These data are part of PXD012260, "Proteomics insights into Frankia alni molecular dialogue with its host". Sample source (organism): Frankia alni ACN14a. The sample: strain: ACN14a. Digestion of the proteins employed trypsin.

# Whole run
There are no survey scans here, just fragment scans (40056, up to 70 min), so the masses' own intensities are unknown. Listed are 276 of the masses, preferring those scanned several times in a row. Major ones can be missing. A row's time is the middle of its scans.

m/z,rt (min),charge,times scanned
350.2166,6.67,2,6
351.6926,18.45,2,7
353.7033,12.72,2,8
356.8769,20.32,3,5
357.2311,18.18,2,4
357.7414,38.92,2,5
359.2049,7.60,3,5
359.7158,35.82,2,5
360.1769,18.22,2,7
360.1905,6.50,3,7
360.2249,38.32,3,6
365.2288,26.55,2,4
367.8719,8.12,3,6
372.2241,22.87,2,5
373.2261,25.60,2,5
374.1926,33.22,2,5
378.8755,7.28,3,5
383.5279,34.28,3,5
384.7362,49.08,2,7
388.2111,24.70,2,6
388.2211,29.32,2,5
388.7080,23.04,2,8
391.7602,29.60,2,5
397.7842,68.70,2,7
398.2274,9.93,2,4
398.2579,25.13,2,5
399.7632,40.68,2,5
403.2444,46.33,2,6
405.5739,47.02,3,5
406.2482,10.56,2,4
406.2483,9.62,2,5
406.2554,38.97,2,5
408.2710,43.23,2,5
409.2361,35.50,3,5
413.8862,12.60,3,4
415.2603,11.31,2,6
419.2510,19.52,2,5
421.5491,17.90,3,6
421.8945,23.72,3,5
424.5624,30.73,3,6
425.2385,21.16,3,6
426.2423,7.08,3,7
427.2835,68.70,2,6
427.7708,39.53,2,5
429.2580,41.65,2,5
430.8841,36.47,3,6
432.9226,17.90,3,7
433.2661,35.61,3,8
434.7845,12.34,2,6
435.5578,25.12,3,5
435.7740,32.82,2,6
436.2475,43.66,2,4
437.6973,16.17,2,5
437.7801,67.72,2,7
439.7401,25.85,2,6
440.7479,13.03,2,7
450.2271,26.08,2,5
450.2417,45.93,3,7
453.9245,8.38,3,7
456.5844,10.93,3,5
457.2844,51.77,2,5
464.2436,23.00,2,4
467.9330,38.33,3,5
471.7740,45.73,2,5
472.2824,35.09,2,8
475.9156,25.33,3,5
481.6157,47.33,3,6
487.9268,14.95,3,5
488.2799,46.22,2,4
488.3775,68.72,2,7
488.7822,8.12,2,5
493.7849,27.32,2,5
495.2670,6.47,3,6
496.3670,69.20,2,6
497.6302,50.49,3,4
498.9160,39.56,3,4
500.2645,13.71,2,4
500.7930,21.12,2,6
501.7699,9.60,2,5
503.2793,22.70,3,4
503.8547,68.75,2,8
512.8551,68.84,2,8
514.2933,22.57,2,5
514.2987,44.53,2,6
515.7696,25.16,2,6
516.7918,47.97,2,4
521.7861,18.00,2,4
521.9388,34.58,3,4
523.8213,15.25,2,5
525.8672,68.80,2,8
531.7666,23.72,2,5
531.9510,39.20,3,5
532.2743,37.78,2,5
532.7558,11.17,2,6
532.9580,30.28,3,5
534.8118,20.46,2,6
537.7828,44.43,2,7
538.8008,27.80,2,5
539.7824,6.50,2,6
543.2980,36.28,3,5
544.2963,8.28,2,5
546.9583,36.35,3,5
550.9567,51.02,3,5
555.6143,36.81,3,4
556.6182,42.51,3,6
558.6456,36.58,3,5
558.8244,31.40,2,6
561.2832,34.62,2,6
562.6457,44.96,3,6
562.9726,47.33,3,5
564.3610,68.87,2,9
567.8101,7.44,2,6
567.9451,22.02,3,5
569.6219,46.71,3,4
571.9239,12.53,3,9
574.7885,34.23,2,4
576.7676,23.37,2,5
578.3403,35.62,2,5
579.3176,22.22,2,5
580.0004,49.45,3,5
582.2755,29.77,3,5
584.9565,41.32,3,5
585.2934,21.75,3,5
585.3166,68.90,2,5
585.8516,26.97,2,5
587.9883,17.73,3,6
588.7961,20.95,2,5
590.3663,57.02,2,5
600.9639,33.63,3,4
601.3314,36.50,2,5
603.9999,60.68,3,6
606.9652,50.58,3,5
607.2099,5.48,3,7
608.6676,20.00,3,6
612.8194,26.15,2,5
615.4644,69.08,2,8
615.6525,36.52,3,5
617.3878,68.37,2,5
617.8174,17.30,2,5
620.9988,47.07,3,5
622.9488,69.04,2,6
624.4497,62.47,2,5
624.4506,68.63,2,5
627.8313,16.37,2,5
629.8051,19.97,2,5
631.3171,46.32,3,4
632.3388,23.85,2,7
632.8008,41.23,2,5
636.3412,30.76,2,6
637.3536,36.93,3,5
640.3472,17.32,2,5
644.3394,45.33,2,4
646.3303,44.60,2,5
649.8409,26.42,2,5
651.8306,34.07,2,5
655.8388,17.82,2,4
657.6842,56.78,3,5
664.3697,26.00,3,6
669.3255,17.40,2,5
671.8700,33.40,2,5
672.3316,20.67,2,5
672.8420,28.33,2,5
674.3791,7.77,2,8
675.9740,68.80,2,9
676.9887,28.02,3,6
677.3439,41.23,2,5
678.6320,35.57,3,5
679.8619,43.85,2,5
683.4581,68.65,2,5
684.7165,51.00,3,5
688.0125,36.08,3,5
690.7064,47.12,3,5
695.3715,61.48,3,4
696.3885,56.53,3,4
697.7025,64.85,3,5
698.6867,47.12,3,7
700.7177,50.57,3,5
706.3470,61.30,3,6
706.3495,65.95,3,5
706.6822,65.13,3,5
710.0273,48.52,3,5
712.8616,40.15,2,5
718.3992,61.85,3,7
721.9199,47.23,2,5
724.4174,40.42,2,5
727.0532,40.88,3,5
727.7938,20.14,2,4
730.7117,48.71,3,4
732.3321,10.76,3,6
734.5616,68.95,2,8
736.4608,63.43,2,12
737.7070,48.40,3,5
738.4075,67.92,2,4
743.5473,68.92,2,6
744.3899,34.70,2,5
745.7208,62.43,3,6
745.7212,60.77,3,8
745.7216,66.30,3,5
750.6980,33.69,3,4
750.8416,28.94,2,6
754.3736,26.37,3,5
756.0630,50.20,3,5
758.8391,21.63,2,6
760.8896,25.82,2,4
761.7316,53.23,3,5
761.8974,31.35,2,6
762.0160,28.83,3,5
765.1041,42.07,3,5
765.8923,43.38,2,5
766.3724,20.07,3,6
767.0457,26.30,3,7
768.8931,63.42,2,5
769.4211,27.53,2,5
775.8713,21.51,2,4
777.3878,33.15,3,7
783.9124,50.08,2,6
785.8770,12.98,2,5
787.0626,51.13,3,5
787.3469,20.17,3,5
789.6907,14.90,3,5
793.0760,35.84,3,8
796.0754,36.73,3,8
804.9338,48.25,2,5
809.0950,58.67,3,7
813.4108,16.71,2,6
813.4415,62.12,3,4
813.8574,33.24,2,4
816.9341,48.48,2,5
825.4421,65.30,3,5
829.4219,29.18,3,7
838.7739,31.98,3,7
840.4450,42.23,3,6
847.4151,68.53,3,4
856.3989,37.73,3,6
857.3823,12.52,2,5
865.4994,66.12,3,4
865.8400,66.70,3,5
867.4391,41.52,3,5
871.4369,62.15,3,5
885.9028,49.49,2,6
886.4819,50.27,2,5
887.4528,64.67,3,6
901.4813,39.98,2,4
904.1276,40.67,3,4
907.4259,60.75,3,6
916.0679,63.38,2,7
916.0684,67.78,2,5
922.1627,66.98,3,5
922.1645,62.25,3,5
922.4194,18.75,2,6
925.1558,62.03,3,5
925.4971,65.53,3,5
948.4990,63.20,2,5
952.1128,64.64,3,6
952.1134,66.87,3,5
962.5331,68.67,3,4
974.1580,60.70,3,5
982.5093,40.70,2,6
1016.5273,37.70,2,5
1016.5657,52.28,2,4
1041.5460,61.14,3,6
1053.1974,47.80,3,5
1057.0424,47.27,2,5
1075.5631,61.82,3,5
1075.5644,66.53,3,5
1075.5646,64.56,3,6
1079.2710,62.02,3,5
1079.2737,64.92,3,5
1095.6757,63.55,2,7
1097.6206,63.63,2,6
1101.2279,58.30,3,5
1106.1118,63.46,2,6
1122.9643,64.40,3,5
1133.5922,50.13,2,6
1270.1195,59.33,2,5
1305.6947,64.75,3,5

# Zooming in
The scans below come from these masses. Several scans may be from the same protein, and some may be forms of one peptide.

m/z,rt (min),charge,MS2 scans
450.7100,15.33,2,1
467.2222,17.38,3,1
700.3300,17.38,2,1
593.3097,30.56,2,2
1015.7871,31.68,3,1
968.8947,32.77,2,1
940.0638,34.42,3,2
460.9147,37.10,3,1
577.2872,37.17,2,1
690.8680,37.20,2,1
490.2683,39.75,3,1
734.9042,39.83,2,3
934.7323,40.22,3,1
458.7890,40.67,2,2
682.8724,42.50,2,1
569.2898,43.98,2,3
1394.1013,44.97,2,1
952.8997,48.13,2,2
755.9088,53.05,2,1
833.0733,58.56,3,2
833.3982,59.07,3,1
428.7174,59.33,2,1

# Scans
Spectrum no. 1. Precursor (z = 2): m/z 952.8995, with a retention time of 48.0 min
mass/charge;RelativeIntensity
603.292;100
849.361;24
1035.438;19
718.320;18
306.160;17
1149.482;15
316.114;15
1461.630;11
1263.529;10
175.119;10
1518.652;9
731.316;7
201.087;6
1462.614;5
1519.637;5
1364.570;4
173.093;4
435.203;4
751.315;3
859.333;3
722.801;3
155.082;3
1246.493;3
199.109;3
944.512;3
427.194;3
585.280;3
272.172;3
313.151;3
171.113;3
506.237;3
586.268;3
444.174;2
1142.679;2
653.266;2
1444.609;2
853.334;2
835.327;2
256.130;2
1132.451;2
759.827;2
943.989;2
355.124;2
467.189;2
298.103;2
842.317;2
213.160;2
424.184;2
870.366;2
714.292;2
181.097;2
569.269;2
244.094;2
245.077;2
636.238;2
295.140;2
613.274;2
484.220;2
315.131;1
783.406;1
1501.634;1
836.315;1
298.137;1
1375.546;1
Ranking:
#1 AEDAGPTNNWMDPAEMR 0.99
Source protein: Phosphoenolpyruvate carboxykinase [GTP] (pckG, Q0RCJ7)
Fragment ions:
- 155.08: int(GP)
- 171.11: int(PT-CO)
- 173.09: a2
- 175.12: y1
- 181.10: int(PT-H2O)
- 199.11: int(PT)
- 201.09: b2
- 244.09: int(DAG)
- 245.08: int(ED)
- 256.13: int(GPT)
- 295.14: int(PTN-H2O)
- 298.10: b3-H2O
- 298.14: int(PAE)
- 306.16: y2
- 313.15: int(PTN)
- 316.11: b3
- 427.19: int(PTNN)
- 435.20: y3
- 444.17: b5
- 506.24: y4
- 585.28: y5-H2O
- 586.27: y5-NH3
- 603.29: y5
- 613.27: int(PTNNW)
- 718.32: y6
- 722.80: y12-NH3++
- 731.32: y12++
- 751.32: y13-NH3++
- 759.83: y13++
- 849.36: y7
- 853.33: b9-NH3
- 870.37: b9
- 1035.44: y8
- 1132.45: y9-NH3
- 1149.48: y9
- 1246.49: y10-NH3
- 1263.53: y10
- 1364.57: y11
- 1444.61: y12-NH3
- 1461.63: y12
- 1501.63: y13-NH3
- 1518.65: y13

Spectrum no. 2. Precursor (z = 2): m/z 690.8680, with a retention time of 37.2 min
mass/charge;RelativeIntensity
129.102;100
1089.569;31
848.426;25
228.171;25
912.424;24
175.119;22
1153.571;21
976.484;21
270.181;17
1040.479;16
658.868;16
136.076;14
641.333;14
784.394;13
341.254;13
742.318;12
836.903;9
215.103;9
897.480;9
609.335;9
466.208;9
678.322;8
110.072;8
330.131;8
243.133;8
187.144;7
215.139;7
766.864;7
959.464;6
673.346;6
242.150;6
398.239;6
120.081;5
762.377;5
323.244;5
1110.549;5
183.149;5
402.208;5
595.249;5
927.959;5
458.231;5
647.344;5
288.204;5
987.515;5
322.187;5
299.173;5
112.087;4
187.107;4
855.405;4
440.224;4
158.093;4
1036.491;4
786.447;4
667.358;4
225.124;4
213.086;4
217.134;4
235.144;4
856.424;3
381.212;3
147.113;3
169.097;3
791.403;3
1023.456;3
Ranking:
#1 VKLQGLFEGSM[+15.9949]R 0.99
Source protein: Phosphoenolpyruvate carboxykinase [GTP] (pckG, Q0RCJ7)
Fragment ions:
- 112.09: Imm-R-NH3
- 120.08: Imm-F
- 158.09: y1-NH3
- 175.12: y1
- 228.17: b2
- 299.17: int(LQG)
- 323.24: b3-H2O
- 341.25: b3
- 402.21: y4-CH4SO
- 466.21: y4
- 595.25: y5
- 609.34: y11-CH4SO++
- 641.33: y11++
- 658.87: p-CH4SO++
- 678.32: y6-CH4SO
- 742.32: y6
- 791.40: y7-CH4SO
- 848.43: y8-CH4SO
- 855.41: y7
- 912.42: y8
- 976.48: y9-CH4SO
- 1023.46: y9-NH3
- 1040.48: y9
- 1089.57: y10-CH4SO
- 1153.57: y10

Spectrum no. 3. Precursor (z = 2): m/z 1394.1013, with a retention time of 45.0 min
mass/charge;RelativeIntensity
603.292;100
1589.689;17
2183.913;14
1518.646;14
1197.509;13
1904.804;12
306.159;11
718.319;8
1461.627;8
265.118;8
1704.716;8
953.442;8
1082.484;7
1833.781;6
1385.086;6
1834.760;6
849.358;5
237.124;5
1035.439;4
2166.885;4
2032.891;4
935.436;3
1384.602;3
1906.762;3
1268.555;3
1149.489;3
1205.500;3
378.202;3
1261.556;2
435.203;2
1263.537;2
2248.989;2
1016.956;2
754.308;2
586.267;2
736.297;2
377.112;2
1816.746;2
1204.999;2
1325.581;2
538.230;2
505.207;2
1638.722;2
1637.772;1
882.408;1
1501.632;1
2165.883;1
Ranking:
#1 TYIC[+57.0215]SEKAEDAGPTNNWMDPAEMR picked at isotope +1 0.99
Source protein: Phosphoenolpyruvate carboxykinase [GTP] (pckG, Q0RCJ7)
Fragment ions:
- 237.12: a2
- 265.12: b2
- 306.16: y2
- 377.11: int(C[+57.0215]SE)
- 378.20: b3
- 435.20: y3
- 505.21: int(C[+57.0215]SEK)
- 538.23: b4
- 586.27: y5-NH3
- 603.29: y5
- 718.32: y6
- 736.30: b6-H2O
- 754.31: b6
- 849.36: y7
- 882.41: b7
- 935.44: b8-H2O
- 953.44: b8
- 1016.96: y18++
- 1035.44: y8
- 1082.48: b9
- 1149.49: y9
- 1197.51: b10
- 1205.00: y21++
- 1205.50: y21++ 13C
- 1261.56: y22++
- 1263.54: y10
- 1268.56: b11
- 1325.58: b12
- 1384.60: p-H2O++
- 1385.09: p-NH3++
- 1461.63: y12
- 1501.63: y13-NH3
- 1518.65: y13
- 1589.69: y14
- 1704.72: y15
- 1816.75: y16-NH3
- 1833.78: y16
- 1904.80: y17
- 2032.89: y18
- 2165.88: b19-H2O
- 2166.89: b19-NH3
- 2183.91: b19
- 2248.99: y20

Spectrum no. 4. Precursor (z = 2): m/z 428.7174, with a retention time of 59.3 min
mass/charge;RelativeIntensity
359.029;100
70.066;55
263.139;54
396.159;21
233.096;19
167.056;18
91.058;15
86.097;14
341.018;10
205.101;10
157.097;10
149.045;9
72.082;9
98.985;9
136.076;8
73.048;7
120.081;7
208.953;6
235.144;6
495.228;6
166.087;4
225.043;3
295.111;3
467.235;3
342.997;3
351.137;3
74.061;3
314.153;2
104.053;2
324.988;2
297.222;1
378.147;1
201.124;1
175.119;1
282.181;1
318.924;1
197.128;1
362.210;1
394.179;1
Ranking:
#1 TMYVVPF 0.95
Source protein: Phosphoenolpyruvate carboxykinase [GTP] (pckG, Q0RCJ7)
Fragment ions:
- 70.07: Imm-P
- 72.08: Imm-V
- 74.06: a1
- 104.05: Imm-M
- 120.08: Imm-F
- 136.08: Imm-Y
- 166.09: y1
- 197.13: int(VP)
- 205.10: a2
- 233.10: b2
- 263.14: y2
- 295.11: int(MY)
- 362.21: y3
- 378.15: b3-H2O
- 394.18: int(MYV)
- 396.16: b3
- 467.24: a4
- 495.23: b4

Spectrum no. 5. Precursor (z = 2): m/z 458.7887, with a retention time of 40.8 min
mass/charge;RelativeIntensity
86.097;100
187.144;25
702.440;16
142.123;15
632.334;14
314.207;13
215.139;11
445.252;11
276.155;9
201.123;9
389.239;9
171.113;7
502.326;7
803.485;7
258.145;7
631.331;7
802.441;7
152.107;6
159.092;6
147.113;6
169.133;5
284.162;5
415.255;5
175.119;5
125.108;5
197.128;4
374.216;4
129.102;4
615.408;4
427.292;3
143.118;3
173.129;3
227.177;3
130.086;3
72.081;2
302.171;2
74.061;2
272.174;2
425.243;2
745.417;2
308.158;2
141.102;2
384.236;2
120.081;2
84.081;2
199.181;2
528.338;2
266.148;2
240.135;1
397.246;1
Ranking:
#1 LTSLLIEK 0.99
Source protein: Phosphoenolpyruvate carboxykinase [GTP] (pckG, Q0RCJ7)
Fragment ions:
- 74.06: Imm-T
- 84.08: Imm-K-NH3
- 86.10: Imm-L/I
- 129.10: y1-H2O
- 130.09: y1-NH3
- 147.11: y1
- 173.13: int(SL-CO)
- 187.14: a2
- 197.13: b2-H2O
- 199.18: int(LL-CO)
- 201.12: int(SL)
- 215.14: b2
- 227.18: int(LL)
- 258.15: y2-H2O
- 276.16: y2
- 284.16: b3-H2O
- 302.17: b3
- 314.21: int(SLL)
- 389.24: y3
- 397.25: b4-H2O
- 415.26: b4
- 427.29: int(SLLI)
- 502.33: y4
- 528.34: b5
- 615.41: y5
- 702.44: y6
- 803.49: y7

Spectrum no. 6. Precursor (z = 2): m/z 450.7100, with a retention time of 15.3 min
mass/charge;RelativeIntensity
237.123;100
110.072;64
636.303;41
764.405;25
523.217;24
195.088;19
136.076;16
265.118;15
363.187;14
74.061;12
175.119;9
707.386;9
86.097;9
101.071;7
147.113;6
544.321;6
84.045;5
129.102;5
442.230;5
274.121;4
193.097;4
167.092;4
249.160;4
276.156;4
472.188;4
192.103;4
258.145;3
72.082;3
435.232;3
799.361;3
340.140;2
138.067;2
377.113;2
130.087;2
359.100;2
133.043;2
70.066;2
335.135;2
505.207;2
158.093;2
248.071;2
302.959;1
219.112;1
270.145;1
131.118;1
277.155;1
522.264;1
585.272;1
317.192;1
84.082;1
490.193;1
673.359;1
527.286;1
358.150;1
Ranking:
#1 TYIC[+57.0215]SEK 0.99
Source protein: Phosphoenolpyruvate carboxykinase [GTP] (pckG, Q0RCJ7)
Fragment ions:
- 74.06: a1
- 84.05: Imm-E-H2O
- 84.08: Imm-K-NH3
- 86.10: Imm-L/I
- 129.10: y1-H2O
- 130.09: y1-NH3
- 133.04: Imm-C(cam)
- 136.08: Imm-Y
- 147.11: y1
- 237.12: a2
- 248.07: int(C[+57.0215]S)
- 249.16: int(YI-CO)
- 258.15: y2-H2O
- 265.12: b2
- 274.12: int(IC[+57.0215])
- 276.16: y2
- 277.16: int(YI)
- 359.10: int(C[+57.0215]SE-H2O)
- 363.19: y3
- 377.11: int(C[+57.0215]SE)
- 505.21: y4-H2O
- 523.22: y4
- 636.30: y5
- 799.36: y6
Likely interfering peptide: HGYNLAAR/2 at m/z 451.23, with y1 175.12, b2 195.09, y3 317.19, b3 358.15, y5 544.32, y6 707.39, y7 764.41

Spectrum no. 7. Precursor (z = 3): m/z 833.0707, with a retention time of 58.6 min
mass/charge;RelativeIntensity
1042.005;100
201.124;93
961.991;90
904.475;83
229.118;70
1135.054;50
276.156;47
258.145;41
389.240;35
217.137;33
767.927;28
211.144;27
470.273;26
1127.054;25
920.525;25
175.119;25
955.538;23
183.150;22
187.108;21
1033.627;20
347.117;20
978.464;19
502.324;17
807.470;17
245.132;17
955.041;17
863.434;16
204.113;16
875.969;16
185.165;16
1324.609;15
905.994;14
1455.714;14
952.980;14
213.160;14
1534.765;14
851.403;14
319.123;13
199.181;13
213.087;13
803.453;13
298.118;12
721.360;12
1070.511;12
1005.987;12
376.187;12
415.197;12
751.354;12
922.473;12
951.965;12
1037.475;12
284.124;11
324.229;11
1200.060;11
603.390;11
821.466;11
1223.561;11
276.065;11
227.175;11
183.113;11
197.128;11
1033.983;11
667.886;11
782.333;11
Against scan 5, the neutral mass is about 1580.63 Da heavier. Shared peaks include that scan's y2, y3 and y4.
Ranking:
#1 VEWC[+57.0215]DGSEAEFDRLTSLLIEK 0.99
Source protein: Phosphoenolpyruvate carboxykinase [GTP] (pckG, Q0RCJ7)
Fragment ions:
- 199.18: int(LL-CO)
- 201.12: a2
- 227.18: int(LL)
- 229.12: b2
- 258.15: y2-H2O
- 276.07: int(C[+57.0215]D)
- 276.16: y2
- 319.12: int(WC[+57.0215]-CO)
- 347.12: int(WC[+57.0215])
- 389.24: y3
- 415.20: b3
- 502.32: y4
- 667.89: y11++
- 767.93: y13++
- 875.97: y15++
- 904.48: y16++
- 952.98: y17-H2O++
- 961.99: y17++
- 1042.01: y18++
- 1135.05: y19++

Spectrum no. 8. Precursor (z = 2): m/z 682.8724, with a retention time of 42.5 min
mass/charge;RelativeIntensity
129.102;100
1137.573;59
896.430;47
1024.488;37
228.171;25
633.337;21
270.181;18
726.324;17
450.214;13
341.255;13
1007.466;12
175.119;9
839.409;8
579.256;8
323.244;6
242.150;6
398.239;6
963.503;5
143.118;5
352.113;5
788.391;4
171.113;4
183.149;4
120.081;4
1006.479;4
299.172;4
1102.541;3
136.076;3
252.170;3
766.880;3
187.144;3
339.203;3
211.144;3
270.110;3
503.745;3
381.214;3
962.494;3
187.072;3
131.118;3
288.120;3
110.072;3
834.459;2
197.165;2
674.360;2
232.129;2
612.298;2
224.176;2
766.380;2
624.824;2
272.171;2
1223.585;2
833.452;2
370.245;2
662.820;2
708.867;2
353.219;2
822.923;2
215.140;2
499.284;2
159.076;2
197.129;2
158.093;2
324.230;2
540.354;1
Relative to scan 2, the neutral mass is about 15.99 Da lighter. Shared peaks include that scan's b2, b3 and y1. Moved by the same mass: scan 2's y4 to 450.21, y5 to 579.26, y6 to 726.32, y7 to 839.41, y8 to 896.43.
Ranking:
#1 VKLQGLFEGSMR 0.99
Source protein: Phosphoenolpyruvate carboxykinase [GTP] (pckG, Q0RCJ7)
Fragment ions:
- 120.08: Imm-F
- 143.12: int(GL-CO)
- 158.09: y1-NH3
- 159.08: int(EG-CO)
- 171.11: int(GL)
- 175.12: y1
- 187.07: int(EG)
- 211.14: b2-NH3
- 228.17: b2
- 242.15: int(LQ)
- 299.17: int(LQG)
- 323.24: b3-H2O
- 324.23: b3-NH3
- 341.26: b3
- 370.25: int(KLQ)
- 450.21: y4
- 503.75: y9-H2O++
- 579.26: y5
- 624.82: y11-NH3++
- 633.34: y11++
- 674.36: p-NH3++
- 726.32: y6
- 839.41: y7
- 896.43: y8
- 1006.48: y9-H2O
- 1007.47: y9-NH3
- 1024.49: y9
- 1137.57: y10

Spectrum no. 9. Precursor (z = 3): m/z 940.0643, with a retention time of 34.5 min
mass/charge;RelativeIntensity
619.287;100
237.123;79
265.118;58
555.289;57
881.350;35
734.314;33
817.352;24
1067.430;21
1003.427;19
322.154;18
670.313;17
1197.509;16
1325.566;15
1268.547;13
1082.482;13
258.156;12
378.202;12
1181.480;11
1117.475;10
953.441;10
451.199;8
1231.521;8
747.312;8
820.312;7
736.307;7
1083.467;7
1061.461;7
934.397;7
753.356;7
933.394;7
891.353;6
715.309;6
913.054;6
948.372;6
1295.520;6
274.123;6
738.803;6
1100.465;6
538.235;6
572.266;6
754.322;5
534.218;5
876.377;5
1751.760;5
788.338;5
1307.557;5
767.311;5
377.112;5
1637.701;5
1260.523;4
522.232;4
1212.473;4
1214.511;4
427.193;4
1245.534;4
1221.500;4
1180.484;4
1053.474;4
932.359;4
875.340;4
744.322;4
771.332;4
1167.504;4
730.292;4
Ranking:
#1 TYIC[+57.0215]SEKAEDAGPTNNWM[+15.9949]DPAEM[+15.9949]R 0.99
Source protein: Phosphoenolpyruvate carboxykinase [GTP] (pckG, Q0RCJ7)
Fragment ions:
- 237.12: a2
- 258.16: y2-CH4SO
- 265.12: b2
- 274.12: int(IC[+57.0215])
- 322.15: y2
- 377.11: int(C[+57.0215]SE)
- 378.20: b3
- 427.19: int(PTNN)
- 451.20: y3
- 522.23: y4
- 534.22: y8++
- 538.24: b4
- 555.29: y5-CH4SO
- 619.29: y5
- 670.31: y6-CH4SO
- 715.31: y12-CH4SO++
- 734.31: y6
- 738.80: y12-NH3++
- 747.31: y12++
- 767.31: y13-NH3++
- 817.35: y7-CH4SO
- 876.38: b16++
- 881.35: y7
- 934.40: p-NH3+++
- 953.44: b8
- 1003.43: y8-CH4SO
- 1067.43: y8
- 1082.48: b9
- 1117.48: y9-CH4SO
- 1180.48: b10-NH3
- 1181.48: y9
- 1197.51: b10
- 1212.47: y21-NH3++
- 1231.52: y10-CH4SO
- 1268.55: b11
- 1295.52: y10
- 1307.56: b12-H2O
- 1325.57: b12
- 1637.70: b15
- 1751.76: b16

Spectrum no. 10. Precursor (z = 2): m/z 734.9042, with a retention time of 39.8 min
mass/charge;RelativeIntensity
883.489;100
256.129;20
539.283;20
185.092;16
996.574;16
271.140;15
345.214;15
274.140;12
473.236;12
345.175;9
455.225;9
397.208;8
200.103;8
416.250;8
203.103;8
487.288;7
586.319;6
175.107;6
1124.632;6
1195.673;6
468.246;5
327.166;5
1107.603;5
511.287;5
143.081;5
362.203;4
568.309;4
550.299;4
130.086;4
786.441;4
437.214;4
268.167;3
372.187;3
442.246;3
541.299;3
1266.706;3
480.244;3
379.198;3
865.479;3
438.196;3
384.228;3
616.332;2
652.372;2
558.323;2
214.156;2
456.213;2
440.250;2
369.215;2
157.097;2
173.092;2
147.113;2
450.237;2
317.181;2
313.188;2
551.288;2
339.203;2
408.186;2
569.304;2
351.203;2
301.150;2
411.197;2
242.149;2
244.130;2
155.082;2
Ranking:
#1 TTAAQIPGLEAAPTK 0.99
Source protein: Phosphoenolpyruvate carboxykinase [GTP] (pckG, Q0RCJ7)
Fragment ions:
- 130.09: y1-NH3
- 143.08: int(AA)
- 147.11: y1
- 155.08: int(PG)
- 173.09: int(TA)
- 175.11: a2
- 185.09: b2-H2O
- 200.10: int(AQ)
- 203.10: b2
- 214.16: int(QI-CO)
- 242.15: int(QI)
- 244.13: int(TAA)
- 256.13: b3-H2O
- 268.17: int(IPG)
- 271.14: int(AAQ)
- 274.14: b3
- 313.19: int(AQI)
- 317.18: a4
- 327.17: b4-H2O
- 339.20: int(QIP)
- 345.18: b4
- 345.21: y3
- 372.19: int(TAAQ)
- 397.21: int(PGLE)
- 416.25: y4
- 442.25: y9++
- 455.23: b5-H2O
- 456.21: b5-NH3
- 468.25: int(PGLEA)
- 473.24: b5
- 487.29: y5
- 539.28: int(PGLEAA)
- 558.32: a6
- 568.31: b6-H2O
- 586.32: b6
- 616.33: y6
- 786.44: y8
- 865.48: y9-H2O
- 883.49: y9
- 996.57: y10
- 1107.60: y11-NH3
- 1124.63: y11
- 1195.67: y12
- 1266.71: y13

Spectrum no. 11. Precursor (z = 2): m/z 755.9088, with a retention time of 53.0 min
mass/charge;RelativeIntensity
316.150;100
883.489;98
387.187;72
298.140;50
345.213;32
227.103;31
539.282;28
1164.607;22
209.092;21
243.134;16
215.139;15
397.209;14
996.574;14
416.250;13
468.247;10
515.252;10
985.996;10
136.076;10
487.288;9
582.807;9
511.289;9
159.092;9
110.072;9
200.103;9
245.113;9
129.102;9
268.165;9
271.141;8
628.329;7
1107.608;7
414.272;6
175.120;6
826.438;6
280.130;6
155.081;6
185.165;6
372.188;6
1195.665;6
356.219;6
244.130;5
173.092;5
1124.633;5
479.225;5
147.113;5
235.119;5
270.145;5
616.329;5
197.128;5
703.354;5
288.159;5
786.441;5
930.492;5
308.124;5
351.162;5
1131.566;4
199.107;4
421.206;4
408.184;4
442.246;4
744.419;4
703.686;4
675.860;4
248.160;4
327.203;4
Against scan 10, this peptide measures about 42.01 Da heavier. Recurring here: scan 10's y5, y6, y8, y9, y9++, y10, y11 and y12. Shifted by that mass: that scan's b2 to 245.11, b3 to 316.15, b4 to 387.19, b6 to 628.33.
Ranking:
#1 [+42.0106]-TTAAQIPGLEAAPTK 0.99
Source protein: Phosphoenolpyruvate carboxykinase [GTP] (pckG, Q0RCJ7)
Fragment ions:
- 129.10: y1-H2O
- 147.11: y1
- 155.08: int(PG)
- 173.09: int(TA)
- 199.11: int(PT)
- 200.10: int(AQ)
- 215.14: int(LE-CO)
- 227.10: b2-H2O
- 243.13: int(LE)
- 244.13: int(TAA)
- 245.11: b2
- 248.16: y2
- 268.17: int(IPG)
- 270.15: int(APT)
- 271.14: int(AAQ)
- 298.14: b3-H2O
- 316.15: b3
- 327.20: y3-H2O
- 345.21: y3
- 372.19: int(TAAQ)
- 387.19: b4
- 397.21: int(PGLE)
- 416.25: y4
- 442.25: y9++
- 468.25: int(PGLEA)
- 487.29: y5
- 539.28: int(PGLEAA)
- 616.33: y6
- 628.33: b6
- 675.86: y14-NH3++
- 786.44: y8
- 883.49: y9
- 996.57: y10
- 1107.61: y11-NH3
- 1124.63: y11
- 1195.67: y12

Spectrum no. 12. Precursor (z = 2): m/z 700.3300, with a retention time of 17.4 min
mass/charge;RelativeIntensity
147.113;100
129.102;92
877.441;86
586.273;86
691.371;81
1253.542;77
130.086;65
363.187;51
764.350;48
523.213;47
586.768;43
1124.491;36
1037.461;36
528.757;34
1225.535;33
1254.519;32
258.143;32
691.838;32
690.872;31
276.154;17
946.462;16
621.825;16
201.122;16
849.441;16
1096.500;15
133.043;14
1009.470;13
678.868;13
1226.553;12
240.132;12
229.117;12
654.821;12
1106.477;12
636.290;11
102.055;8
Compared with scan 6, the neutral mass is about 499.24 Da heavier. The peaks in common include scan 6's y1, y2, y3, y4 and y5. Moved by the same mass: that scan's b2 to 764.35 (b6 here).
Ranking:
#1 VEDRTYIC[+57.0215]SEK 0.99
Source protein: Phosphoenolpyruvate carboxykinase [GTP] (pckG, Q0RCJ7)
Fragment ions:
- 102.06: Imm-E
- 129.10: y1-H2O
- 130.09: y1-NH3
- 133.04: Imm-C(cam)
- 147.11: y1
- 201.12: a2
- 229.12: b2
- 258.14: y2-H2O
- 276.15: y2
- 363.19: y3
- 523.21: y4
- 528.76: y8++
- 586.27: y9++
- 636.29: y5
- 764.35: b6
- 849.44: a7
- 877.44: b7
- 1009.47: a8
- 1037.46: b8
- 1096.50: a9
- 1106.48: b9-H2O
- 1124.49: b9
- 1253.54: b10

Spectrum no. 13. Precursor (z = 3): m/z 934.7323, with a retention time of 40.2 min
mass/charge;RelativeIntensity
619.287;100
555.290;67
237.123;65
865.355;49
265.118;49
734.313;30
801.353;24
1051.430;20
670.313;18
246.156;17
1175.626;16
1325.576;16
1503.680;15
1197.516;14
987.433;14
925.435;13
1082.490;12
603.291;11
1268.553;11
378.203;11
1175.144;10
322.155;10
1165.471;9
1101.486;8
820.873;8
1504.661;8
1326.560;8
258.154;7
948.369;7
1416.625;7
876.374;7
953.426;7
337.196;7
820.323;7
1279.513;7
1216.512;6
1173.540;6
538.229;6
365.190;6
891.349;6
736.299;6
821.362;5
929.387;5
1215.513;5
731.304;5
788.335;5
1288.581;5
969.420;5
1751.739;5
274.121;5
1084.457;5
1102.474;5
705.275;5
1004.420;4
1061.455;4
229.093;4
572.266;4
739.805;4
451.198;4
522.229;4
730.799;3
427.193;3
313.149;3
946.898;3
Compared with scan 9, the neutral mass is about 16.00 Da lighter. Recurring here: that scan's b12, b16, b16++, y2, y3, y4, y5 and y6. Moved by the same mass: that scan's y7 to 865.36, y8 to 1051.43, y9 to 1165.47, y10 to 1279.51.
Ranking:
#1 TYIC[+57.0215]SEKAEDAGPTNNWMDPAEM[+15.9949]R 0.99
Source protein: Phosphoenolpyruvate carboxykinase [GTP] (pckG, Q0RCJ7)
Fragment ions:
- 229.09: int(NN)
- 237.12: a2
- 258.15: y2-CH4SO
- 265.12: b2
- 274.12: int(IC[+57.0215])
- 313.15: int(PTN)
- 322.16: y2
- 378.20: b3
- 427.19: int(PTNN)
- 451.20: y3
- 522.23: y4
- 538.23: b4
- 555.29: y5-CH4SO
- 619.29: y5
- 670.31: y6-CH4SO
- 730.80: y12-NH3++
- 734.31: y6
- 736.30: b6-H2O
- 801.35: y7-CH4SO
- 865.36: y7
- 876.37: b16++
- 953.43: b8
- 969.42: b17++
- 987.43: y8-CH4SO
- 1051.43: y8
- 1082.49: b9
- 1165.47: y9
- 1197.52: b10
- 1215.51: y10-CH4SO
- 1216.51: y10-CH4SO 13C
- 1268.55: b11
- 1279.51: y10
- 1325.58: b12
- 1751.74: b16

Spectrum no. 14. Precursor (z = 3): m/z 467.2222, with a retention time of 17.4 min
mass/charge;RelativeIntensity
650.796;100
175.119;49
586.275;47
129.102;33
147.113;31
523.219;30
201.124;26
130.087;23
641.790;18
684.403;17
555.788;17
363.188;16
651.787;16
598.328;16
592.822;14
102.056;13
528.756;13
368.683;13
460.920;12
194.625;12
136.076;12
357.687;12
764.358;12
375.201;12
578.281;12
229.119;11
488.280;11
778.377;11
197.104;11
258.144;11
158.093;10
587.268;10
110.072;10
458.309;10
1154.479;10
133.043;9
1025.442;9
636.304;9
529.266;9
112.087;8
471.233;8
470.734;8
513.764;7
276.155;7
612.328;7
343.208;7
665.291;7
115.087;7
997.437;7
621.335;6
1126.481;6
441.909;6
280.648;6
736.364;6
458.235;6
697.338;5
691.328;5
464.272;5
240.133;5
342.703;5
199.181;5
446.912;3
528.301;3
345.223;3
The same neutral mass as scan 12, in a different charge state and at about the same time. Shared peaks include that scan's b6, y1, y2, y3, y4, y5, y8++ and y9++.
Ranking:
#1 VEDRTYIC[+57.0215]SEK 0.99
Source protein: Phosphoenolpyruvate carboxykinase [GTP] (pckG, Q0RCJ7)
Fragment ions:
- 102.06: Imm-E
- 112.09: Imm-R-NH3
- 129.10: y1-H2O
- 130.09: y1-NH3
- 133.04: Imm-C(cam)
- 136.08: Imm-Y
- 147.11: y1
- 201.12: a2
- 229.12: b2
- 258.14: y2-H2O
- 276.16: y2
- 363.19: y3
- 523.22: y4
- 528.76: y8++
- 586.28: y9++
- 636.30: y5
- 641.79: y10-H2O++
- 650.80: y10++
- 736.36: a6
- 764.36: b6
Likely interfering peptide: GREQSRPELGIR/3 at m/z 466.59, with y1 175.12, y3 345.22, y4 458.31, b4 471.23, y6 684.40

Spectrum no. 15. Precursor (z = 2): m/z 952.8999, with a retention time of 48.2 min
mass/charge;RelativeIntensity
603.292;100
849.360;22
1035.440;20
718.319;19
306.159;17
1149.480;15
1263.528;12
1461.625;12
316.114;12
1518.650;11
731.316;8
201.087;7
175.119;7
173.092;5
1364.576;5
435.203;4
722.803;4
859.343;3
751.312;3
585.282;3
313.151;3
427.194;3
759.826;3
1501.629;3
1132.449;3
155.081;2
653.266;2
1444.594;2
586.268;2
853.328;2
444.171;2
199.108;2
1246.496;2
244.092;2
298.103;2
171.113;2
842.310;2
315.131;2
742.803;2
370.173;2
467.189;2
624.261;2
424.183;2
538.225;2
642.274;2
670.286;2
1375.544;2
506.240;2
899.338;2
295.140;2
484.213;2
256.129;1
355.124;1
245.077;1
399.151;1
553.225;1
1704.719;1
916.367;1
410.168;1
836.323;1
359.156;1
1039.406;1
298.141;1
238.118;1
The same precursor as scan 1 and at about the same time. The peaks in common include scan 1's y8, y9, y10, y11, y12, y12++, y13 and y13++.
Ranking:
#1 AEDAGPTNNWMDPAEMR 0.99
Source protein: Phosphoenolpyruvate carboxykinase [GTP] (pckG, Q0RCJ7)
Fragment ions:
- 155.08: int(GP)
- 171.11: int(PT-CO)
- 173.09: a2
- 175.12: y1
- 199.11: int(PT)
- 201.09: b2
- 238.12: int(GPT-H2O)
- 244.09: int(DAG)
- 245.08: int(ED)
- 256.13: int(GPT)
- 295.14: int(PTN-H2O)
- 298.10: b3-H2O
- 298.14: int(PAE)
- 306.16: y2
- 313.15: int(PTN)
- 316.11: b3
- 370.17: int(GPTN)
- 427.19: int(PTNN)
- 435.20: y3
- 444.17: b5
- 506.24: y4
- 585.28: y5-H2O
- 586.27: y5-NH3
- 603.29: y5
- 624.26: b7-H2O
- 642.27: b7
- 718.32: y6
- 722.80: y12-NH3++
- 731.32: y12++
- 751.31: y13-NH3++
- 759.83: y13++
- 849.36: y7
- 853.33: b9-NH3
- 1035.44: y8
- 1039.41: b10-NH3
- 1132.45: y9-NH3
- 1149.48: y9
- 1246.50: y10-NH3
- 1263.53: y10
- 1364.58: y11
- 1444.59: y12-NH3
- 1461.63: y12
- 1501.63: y13-NH3
- 1518.65: y13
- 1704.72: y15

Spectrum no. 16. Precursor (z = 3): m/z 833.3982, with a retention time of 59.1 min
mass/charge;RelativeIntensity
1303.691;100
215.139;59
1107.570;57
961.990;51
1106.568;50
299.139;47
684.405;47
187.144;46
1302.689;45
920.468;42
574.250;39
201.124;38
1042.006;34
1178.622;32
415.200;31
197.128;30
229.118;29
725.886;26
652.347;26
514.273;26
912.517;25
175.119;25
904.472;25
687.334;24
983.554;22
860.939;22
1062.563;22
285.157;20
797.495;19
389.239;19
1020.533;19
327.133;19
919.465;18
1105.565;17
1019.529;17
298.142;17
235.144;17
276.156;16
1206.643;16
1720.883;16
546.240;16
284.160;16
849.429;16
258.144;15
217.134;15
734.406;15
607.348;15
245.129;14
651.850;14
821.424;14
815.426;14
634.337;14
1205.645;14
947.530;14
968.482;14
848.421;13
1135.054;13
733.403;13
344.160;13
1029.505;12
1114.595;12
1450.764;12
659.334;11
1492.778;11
Ranking:
#1 VEWC[+57.0215]DGSEAEFDRLTSLLIEK picked at isotope +1 0.90
Source protein: Phosphoenolpyruvate carboxykinase [GTP] (pckG, Q0RCJ7)
Fragment ions:
- 201.12: a2
- 229.12: b2
- 258.14: y2-H2O
- 276.16: y2
- 389.24: y3
- 415.20: b3
- 904.47: y16++
- 961.99: y17++
- 1042.01: y18++
- 1135.05: y19++

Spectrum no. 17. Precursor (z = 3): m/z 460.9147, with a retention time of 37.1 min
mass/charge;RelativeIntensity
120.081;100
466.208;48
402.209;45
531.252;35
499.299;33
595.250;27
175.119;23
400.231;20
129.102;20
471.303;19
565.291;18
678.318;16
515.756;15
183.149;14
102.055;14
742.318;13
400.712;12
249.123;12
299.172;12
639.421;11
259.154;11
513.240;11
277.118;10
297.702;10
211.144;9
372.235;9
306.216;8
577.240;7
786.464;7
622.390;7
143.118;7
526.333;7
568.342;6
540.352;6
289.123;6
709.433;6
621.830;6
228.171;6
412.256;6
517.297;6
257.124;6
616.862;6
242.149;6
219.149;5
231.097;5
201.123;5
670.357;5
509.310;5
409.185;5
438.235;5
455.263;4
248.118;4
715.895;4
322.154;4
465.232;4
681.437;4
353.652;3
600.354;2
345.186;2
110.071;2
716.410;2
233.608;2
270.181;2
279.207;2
Same neutral mass as scan 2, at another charge and at about the same time. Shared peaks include that scan's b2, y1, y4, y5 and y6.
Ranking:
#1 VKLQGLFEGSM[+15.9949]R 0.99
Source protein: Phosphoenolpyruvate carboxykinase [GTP] (pckG, Q0RCJ7)
Fragment ions:
- 102.06: Imm-E
- 120.08: Imm-F
- 175.12: y1
- 211.14: b2-NH3
- 228.17: b2
- 233.61: y4++
- 289.12: y5-H2O++
- 299.17: int(LQG)
- 322.15: y2
- 345.19: y3-CH4SO
- 402.21: y4-CH4SO
- 409.19: y3
- 412.26: int(LQGL)
- 466.21: y4
- 509.31: b5-NH3
- 526.33: b5
- 531.25: y5-CH4SO
- 577.24: y5-H2O
- 595.25: y5
- 622.39: b6-NH3
- 639.42: b6
- 678.32: y6-CH4SO
- 742.32: y6

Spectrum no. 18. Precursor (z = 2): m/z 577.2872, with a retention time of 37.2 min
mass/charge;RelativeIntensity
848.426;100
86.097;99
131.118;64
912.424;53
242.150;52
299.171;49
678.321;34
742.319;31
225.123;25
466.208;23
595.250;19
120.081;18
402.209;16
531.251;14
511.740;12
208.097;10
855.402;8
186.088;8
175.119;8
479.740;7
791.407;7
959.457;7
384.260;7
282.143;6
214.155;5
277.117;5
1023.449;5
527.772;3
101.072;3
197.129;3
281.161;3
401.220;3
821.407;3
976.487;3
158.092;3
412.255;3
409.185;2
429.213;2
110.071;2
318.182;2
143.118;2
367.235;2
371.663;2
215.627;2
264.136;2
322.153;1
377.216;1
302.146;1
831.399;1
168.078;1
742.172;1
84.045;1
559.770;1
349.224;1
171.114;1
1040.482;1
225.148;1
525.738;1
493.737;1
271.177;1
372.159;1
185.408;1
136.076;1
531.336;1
Relative to scan 2, the neutral mass is about 227.16 Da lighter. Shared peaks include that scan's y1, y4, y5, y6, y7, y8 and y9.
Ranking:
#1 LQGLFEGSM[+15.9949]R 0.99
Source protein: Phosphoenolpyruvate carboxykinase [GTP] (pckG, Q0RCJ7)
Fragment ions:
- 84.05: Imm-E-H2O
- 86.10: Imm-L/I
- 101.07: Imm-Q
- 120.08: Imm-F
- 143.12: int(GL-CO)
- 158.09: y1-NH3
- 171.11: int(GL)
- 175.12: y1
- 186.09: int(QG)
- 214.16: a2
- 225.12: b2-NH3
- 242.15: b2
- 271.18: a3
- 277.12: int(FE)
- 281.16: b3-H2O
- 282.14: b3-NH3
- 299.17: b3
- 318.18: int(GLF)
- 322.15: y2
- 371.66: y6++
- 384.26: a4
- 402.21: y4-CH4SO
- 409.19: y3
- 412.26: b4
- 466.21: y4
- 511.74: y9-H2O++
- 531.25: y5-CH4SO
- 595.25: y5
- 678.32: y6-CH4SO
- 742.32: y6
- 791.41: y7-CH4SO
- 848.43: y8-CH4SO
- 855.40: y7
- 912.42: y8
- 976.49: y9-CH4SO
- 1023.45: y9-NH3
- 1040.48: y9

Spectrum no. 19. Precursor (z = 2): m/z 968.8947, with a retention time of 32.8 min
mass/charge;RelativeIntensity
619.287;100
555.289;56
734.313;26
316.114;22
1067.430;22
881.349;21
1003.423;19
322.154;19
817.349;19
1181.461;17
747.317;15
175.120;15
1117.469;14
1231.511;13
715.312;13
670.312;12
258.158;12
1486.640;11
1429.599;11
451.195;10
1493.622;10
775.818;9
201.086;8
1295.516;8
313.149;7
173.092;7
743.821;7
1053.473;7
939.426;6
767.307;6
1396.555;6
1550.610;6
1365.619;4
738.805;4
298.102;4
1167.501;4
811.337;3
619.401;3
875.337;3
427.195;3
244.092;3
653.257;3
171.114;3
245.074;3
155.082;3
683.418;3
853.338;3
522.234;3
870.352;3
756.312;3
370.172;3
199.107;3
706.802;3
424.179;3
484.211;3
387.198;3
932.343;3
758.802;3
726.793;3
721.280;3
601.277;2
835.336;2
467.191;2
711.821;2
Relative to scan 15, this peptide measures about 31.99 Da heavier. Recurring here: scan 15's b2, b3 and y1. Shifted by that mass: that scan's y7 to 881.35, y8 to 1067.43, y9 to 1181.46, y10 to 1295.52, y11 to 1396.56.
Ranking:
#1 AEDAGPTNNWM[+15.9949]DPAEM[+15.9949]R 0.99
Source protein: Phosphoenolpyruvate carboxykinase [GTP] (pckG, Q0RCJ7)
Fragment ions:
- 155.08: int(GP)
- 171.11: int(PT-CO)
- 173.09: a2
- 175.12: y1
- 199.11: int(PT)
- 201.09: b2
- 244.09: int(DAG)
- 258.16: y2-CH4SO
- 298.10: b3-H2O
- 313.15: int(PTN)
- 316.11: b3
- 322.15: y2
- 370.17: int(GPTN)
- 387.20: y3-CH4SO
- 427.20: int(PTNN)
- 451.20: y3
- 522.23: y4
- 555.29: y5-CH4SO
- 601.28: y5-H2O
- 619.29: y5
- 670.31: y6-CH4SO
- 715.31: y12-CH4SO++
- 734.31: y6
- 738.81: y12-NH3++
- 743.82: y13-CH4SO++
- 747.32: y12++
- 756.31: b8
- 767.31: y13-NH3++
- 775.82: y13++
- 811.34: y14++
- 817.35: y7-CH4SO
- 853.34: b9-NH3
- 870.35: b9
- 881.35: y7
- 1003.42: y8-CH4SO
- 1067.43: y8
- 1117.47: y9-CH4SO
- 1181.46: y9
- 1231.51: y10-CH4SO
- 1295.52: y10
- 1396.56: y11
- 1486.64: y13-CH4SO
- 1493.62: y12
- 1550.61: y13

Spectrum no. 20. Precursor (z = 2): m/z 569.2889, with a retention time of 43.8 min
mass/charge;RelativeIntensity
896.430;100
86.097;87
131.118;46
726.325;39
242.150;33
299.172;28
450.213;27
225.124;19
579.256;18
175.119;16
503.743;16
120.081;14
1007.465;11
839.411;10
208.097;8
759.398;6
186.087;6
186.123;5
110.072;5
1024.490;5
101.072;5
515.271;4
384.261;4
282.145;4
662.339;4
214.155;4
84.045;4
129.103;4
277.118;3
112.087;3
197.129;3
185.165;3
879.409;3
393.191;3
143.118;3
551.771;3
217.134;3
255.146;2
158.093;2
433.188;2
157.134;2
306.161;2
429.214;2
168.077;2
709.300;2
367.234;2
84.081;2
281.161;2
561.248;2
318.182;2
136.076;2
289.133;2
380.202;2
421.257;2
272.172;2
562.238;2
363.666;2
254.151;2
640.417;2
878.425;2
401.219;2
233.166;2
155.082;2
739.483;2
Relative to scan 18, this peptide measures about 16.00 Da lighter. Recurring here: scan 18's b2, b3 and y1. Shifted by that mass: that scan's y2 to 306.16, y3 to 393.19, y4 to 450.21, y5 to 579.26, y6 to 726.33.
Ranking:
#1 LQGLFEGSMR 0.99
Source protein: Phosphoenolpyruvate carboxykinase [GTP] (pckG, Q0RCJ7)
Fragment ions:
- 84.05: Imm-E-H2O
- 86.10: Imm-L/I
- 101.07: Imm-Q
- 112.09: Imm-R-NH3
- 120.08: Imm-F
- 158.09: y1-NH3
- 175.12: y1
- 186.09: int(QG)
- 214.16: a2
- 225.12: b2-NH3
- 242.15: b2
- 277.12: int(FE)
- 281.16: b3-H2O
- 282.15: b3-NH3
- 289.13: y2-NH3
- 299.17: b3
- 306.16: y2
- 318.18: int(GLF)
- 363.67: y6++
- 393.19: y3
- 433.19: y4-NH3
- 450.21: y4
- 503.74: y9-H2O++
- 561.25: y5-H2O
- 579.26: y5
- 709.30: y6-NH3
- 726.33: y6
- 839.41: y7
- 878.43: y8-H2O
- 879.41: y8-NH3
- 896.43: y8
- 1007.47: y9-NH3
- 1024.49: y9
Likely interfering peptide: VLAHVGPSGQPFGWPR/3 at m/z 568.97, with y2 272.17, b4 421.26, y4 515.27, y5 662.34, y6 759.40

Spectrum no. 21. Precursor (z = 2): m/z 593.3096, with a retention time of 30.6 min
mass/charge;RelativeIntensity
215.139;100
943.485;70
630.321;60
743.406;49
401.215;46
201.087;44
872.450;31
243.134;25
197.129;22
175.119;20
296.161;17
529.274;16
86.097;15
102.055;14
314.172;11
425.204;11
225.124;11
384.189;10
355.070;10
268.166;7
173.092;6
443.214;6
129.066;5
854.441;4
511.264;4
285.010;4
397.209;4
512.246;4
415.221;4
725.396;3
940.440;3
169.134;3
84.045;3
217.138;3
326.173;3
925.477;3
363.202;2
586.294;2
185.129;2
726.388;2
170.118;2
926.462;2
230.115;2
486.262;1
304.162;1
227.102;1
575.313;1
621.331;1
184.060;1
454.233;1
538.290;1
Ranking:
#1 EIAELTQPER 0.99
Source protein: Phosphoenolpyruvate carboxykinase [GTP] (pckG, Q0RCJ7)
Fragment ions:
- 84.05: Imm-E-H2O
- 86.10: Imm-L/I
- 102.06: a1
- 173.09: int(AE-CO)
- 175.12: y1
- 185.13: int(IA)
- 201.09: int(AE)
- 215.14: a2
- 225.12: b2-H2O
- 227.10: int(PE)
- 230.12: int(TQ)
- 243.13: b2
- 296.16: b3-H2O
- 304.16: y2
- 314.17: b3
- 363.20: y6-H2O++
- 384.19: y3-NH3
- 401.22: y3
- 415.22: a4
- 425.20: b4-H2O
- 443.21: b4
- 511.26: y4-H2O
- 512.25: y4-NH3
- 529.27: y4
- 538.29: b5-H2O
- 630.32: y5
- 725.40: y6-H2O
- 743.41: y6
- 854.44: y7-H2O
- 872.45: y7
- 925.48: y8-H2O
- 926.46: y8-NH3
- 943.49: y8

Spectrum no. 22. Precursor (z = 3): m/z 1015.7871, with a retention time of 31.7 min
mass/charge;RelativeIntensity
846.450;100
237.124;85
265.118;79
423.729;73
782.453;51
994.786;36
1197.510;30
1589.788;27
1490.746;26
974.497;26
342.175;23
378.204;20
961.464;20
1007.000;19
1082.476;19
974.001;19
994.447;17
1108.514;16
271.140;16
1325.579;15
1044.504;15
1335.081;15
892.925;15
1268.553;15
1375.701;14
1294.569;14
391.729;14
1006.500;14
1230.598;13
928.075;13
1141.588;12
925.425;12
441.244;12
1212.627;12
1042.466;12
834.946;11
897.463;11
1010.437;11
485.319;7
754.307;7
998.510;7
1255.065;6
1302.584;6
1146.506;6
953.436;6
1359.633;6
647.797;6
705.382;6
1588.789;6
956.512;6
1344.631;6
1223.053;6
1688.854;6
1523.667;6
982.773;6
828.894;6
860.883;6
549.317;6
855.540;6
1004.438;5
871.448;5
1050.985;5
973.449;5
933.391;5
Relative to scan 9, this peptide measures about 227.17 Da heavier. Shared peaks include that scan's b2, b3, b8, b9, b10, b11 and b12. Moved by the same mass, divided by the ion's charge: that scan's y2 to 549.32 (y4 here), y5 to 846.45 (y7 here), y6 to 961.46 (y8 here), y7 to 1108.51 (y9 here), y8++ to 647.80 (y10++ here).
Ranking:
#1 TYIC[+57.0215]SEKAEDAGPTNNWM[+15.9949]DPAEM[+15.9949]RVK 0.99
Source protein: Phosphoenolpyruvate carboxykinase [GTP] (pckG, Q0RCJ7)
Fragment ions:
- 237.12: a2
- 265.12: b2
- 378.20: b3
- 391.73: y7-CH4SO++
- 423.73: y7++
- 485.32: y4-CH4SO
- 549.32: y4
- 647.80: y10++
- 754.31: b6
- 782.45: y7-CH4SO
- 828.89: y14-CH4SO++
- 846.45: y7
- 860.88: y14++
- 953.44: b8
- 961.46: y8
- 994.45: p-CH4SO+++
- 994.79: p-CH4SO+++ 13C
- 1082.48: b9
- 1108.51: y9
- 1146.51: y20++
- 1197.51: b10
- 1230.60: y10-CH4SO
- 1268.55: b11
- 1294.57: y10
- 1325.58: b12
- 1344.63: y11-CH4SO
- 1523.67: b14

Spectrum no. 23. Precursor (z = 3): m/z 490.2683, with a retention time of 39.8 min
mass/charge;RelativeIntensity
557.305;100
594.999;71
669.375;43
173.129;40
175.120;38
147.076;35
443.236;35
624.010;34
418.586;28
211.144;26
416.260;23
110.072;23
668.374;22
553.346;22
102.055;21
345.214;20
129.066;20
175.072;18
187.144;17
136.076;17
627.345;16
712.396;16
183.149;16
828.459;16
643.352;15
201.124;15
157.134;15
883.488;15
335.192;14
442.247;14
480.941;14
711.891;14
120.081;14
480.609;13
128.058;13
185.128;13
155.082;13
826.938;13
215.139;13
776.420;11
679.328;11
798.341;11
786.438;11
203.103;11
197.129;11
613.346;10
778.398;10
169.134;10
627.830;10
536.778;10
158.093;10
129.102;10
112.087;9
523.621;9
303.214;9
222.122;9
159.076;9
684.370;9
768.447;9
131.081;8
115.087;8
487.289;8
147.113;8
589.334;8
Same neutral mass as scan 10, in a different charge state and at about the same time. The peaks in common include scan 10's b2, y1, y3, y5, y8, y9 and y9++.
Ranking:
#1 TTAAQIPGLEAAPTK 0.90
Source protein: Phosphoenolpyruvate carboxykinase [GTP] (pckG, Q0RCJ7)
Fragment ions:
- 102.06: Imm-E
- 129.10: y1-H2O
- 147.11: y1
- 203.10: b2
- 345.21: y3
- 442.25: y9++
- 487.29: y5
- 589.33: y12-H2O++
- 712.40: y7-NH3
- 786.44: y8
- 883.49: y9

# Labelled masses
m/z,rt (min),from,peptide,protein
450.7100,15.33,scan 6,TYIC[+57.0215]SEK,pckG
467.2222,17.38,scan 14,VEDRTYIC[+57.0215]SEK,pckG
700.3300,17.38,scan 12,VEDRTYIC[+57.0215]SEK,pckG
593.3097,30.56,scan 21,EIAELTQPER,pckG
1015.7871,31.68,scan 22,TYIC[+57.0215]SEKAEDAGPTNNWM[+15.9949]DPAEM[+15.9949]RVK,pckG
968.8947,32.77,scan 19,AEDAGPTNNWM[+15.9949]DPAEM[+15.9949]R,pckG
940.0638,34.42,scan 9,TYIC[+57.0215]SEKAEDAGPTNNWM[+15.9949]DPAEM[+15.9949]R,pckG
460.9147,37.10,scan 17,VKLQGLFEGSM[+15.9949]R,pckG
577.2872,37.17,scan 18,LQGLFEGSM[+15.9949]R,pckG
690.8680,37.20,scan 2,VKLQGLFEGSM[+15.9949]R,pckG
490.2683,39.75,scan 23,TTAAQIPGLEAAPTK,pckG
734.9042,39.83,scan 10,TTAAQIPGLEAAPTK,pckG
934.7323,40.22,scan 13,TYIC[+57.0215]SEKAEDAGPTNNWMDPAEM[+15.9949]R,pckG
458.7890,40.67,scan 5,LTSLLIEK,pckG
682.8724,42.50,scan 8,VKLQGLFEGSMR,pckG
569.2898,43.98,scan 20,LQGLFEGSMR,pckG
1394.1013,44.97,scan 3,TYIC[+57.0215]SEKAEDAGPTNNWMDPAEMR picked at isotope +1,pckG
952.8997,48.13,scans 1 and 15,AEDAGPTNNWMDPAEMR,pckG
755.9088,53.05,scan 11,[+42.0106]-TTAAQIPGLEAAPTK,pckG
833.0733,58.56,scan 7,VEWC[+57.0215]DGSEAEFDRLTSLLIEK,pckG
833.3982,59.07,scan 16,VEWC[+57.0215]DGSEAEFDRLTSLLIEK picked at isotope +1,pckG
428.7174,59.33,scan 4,TMYVVPF,pckG

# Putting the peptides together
- Scans 1, 2, 3, 4, 5, 6, 7, 8, 9, 10, 11, 12, 13, 14, 15, 16, 17, 18, 19, 20, 21, 22 and 23: 12 peptides of Phosphoenolpyruvate carboxykinase [GTP] (pckG, Q0RCJ7). These scans cover residues 2-16, 26-56, 83-122 and 125-131 of its 607 residues.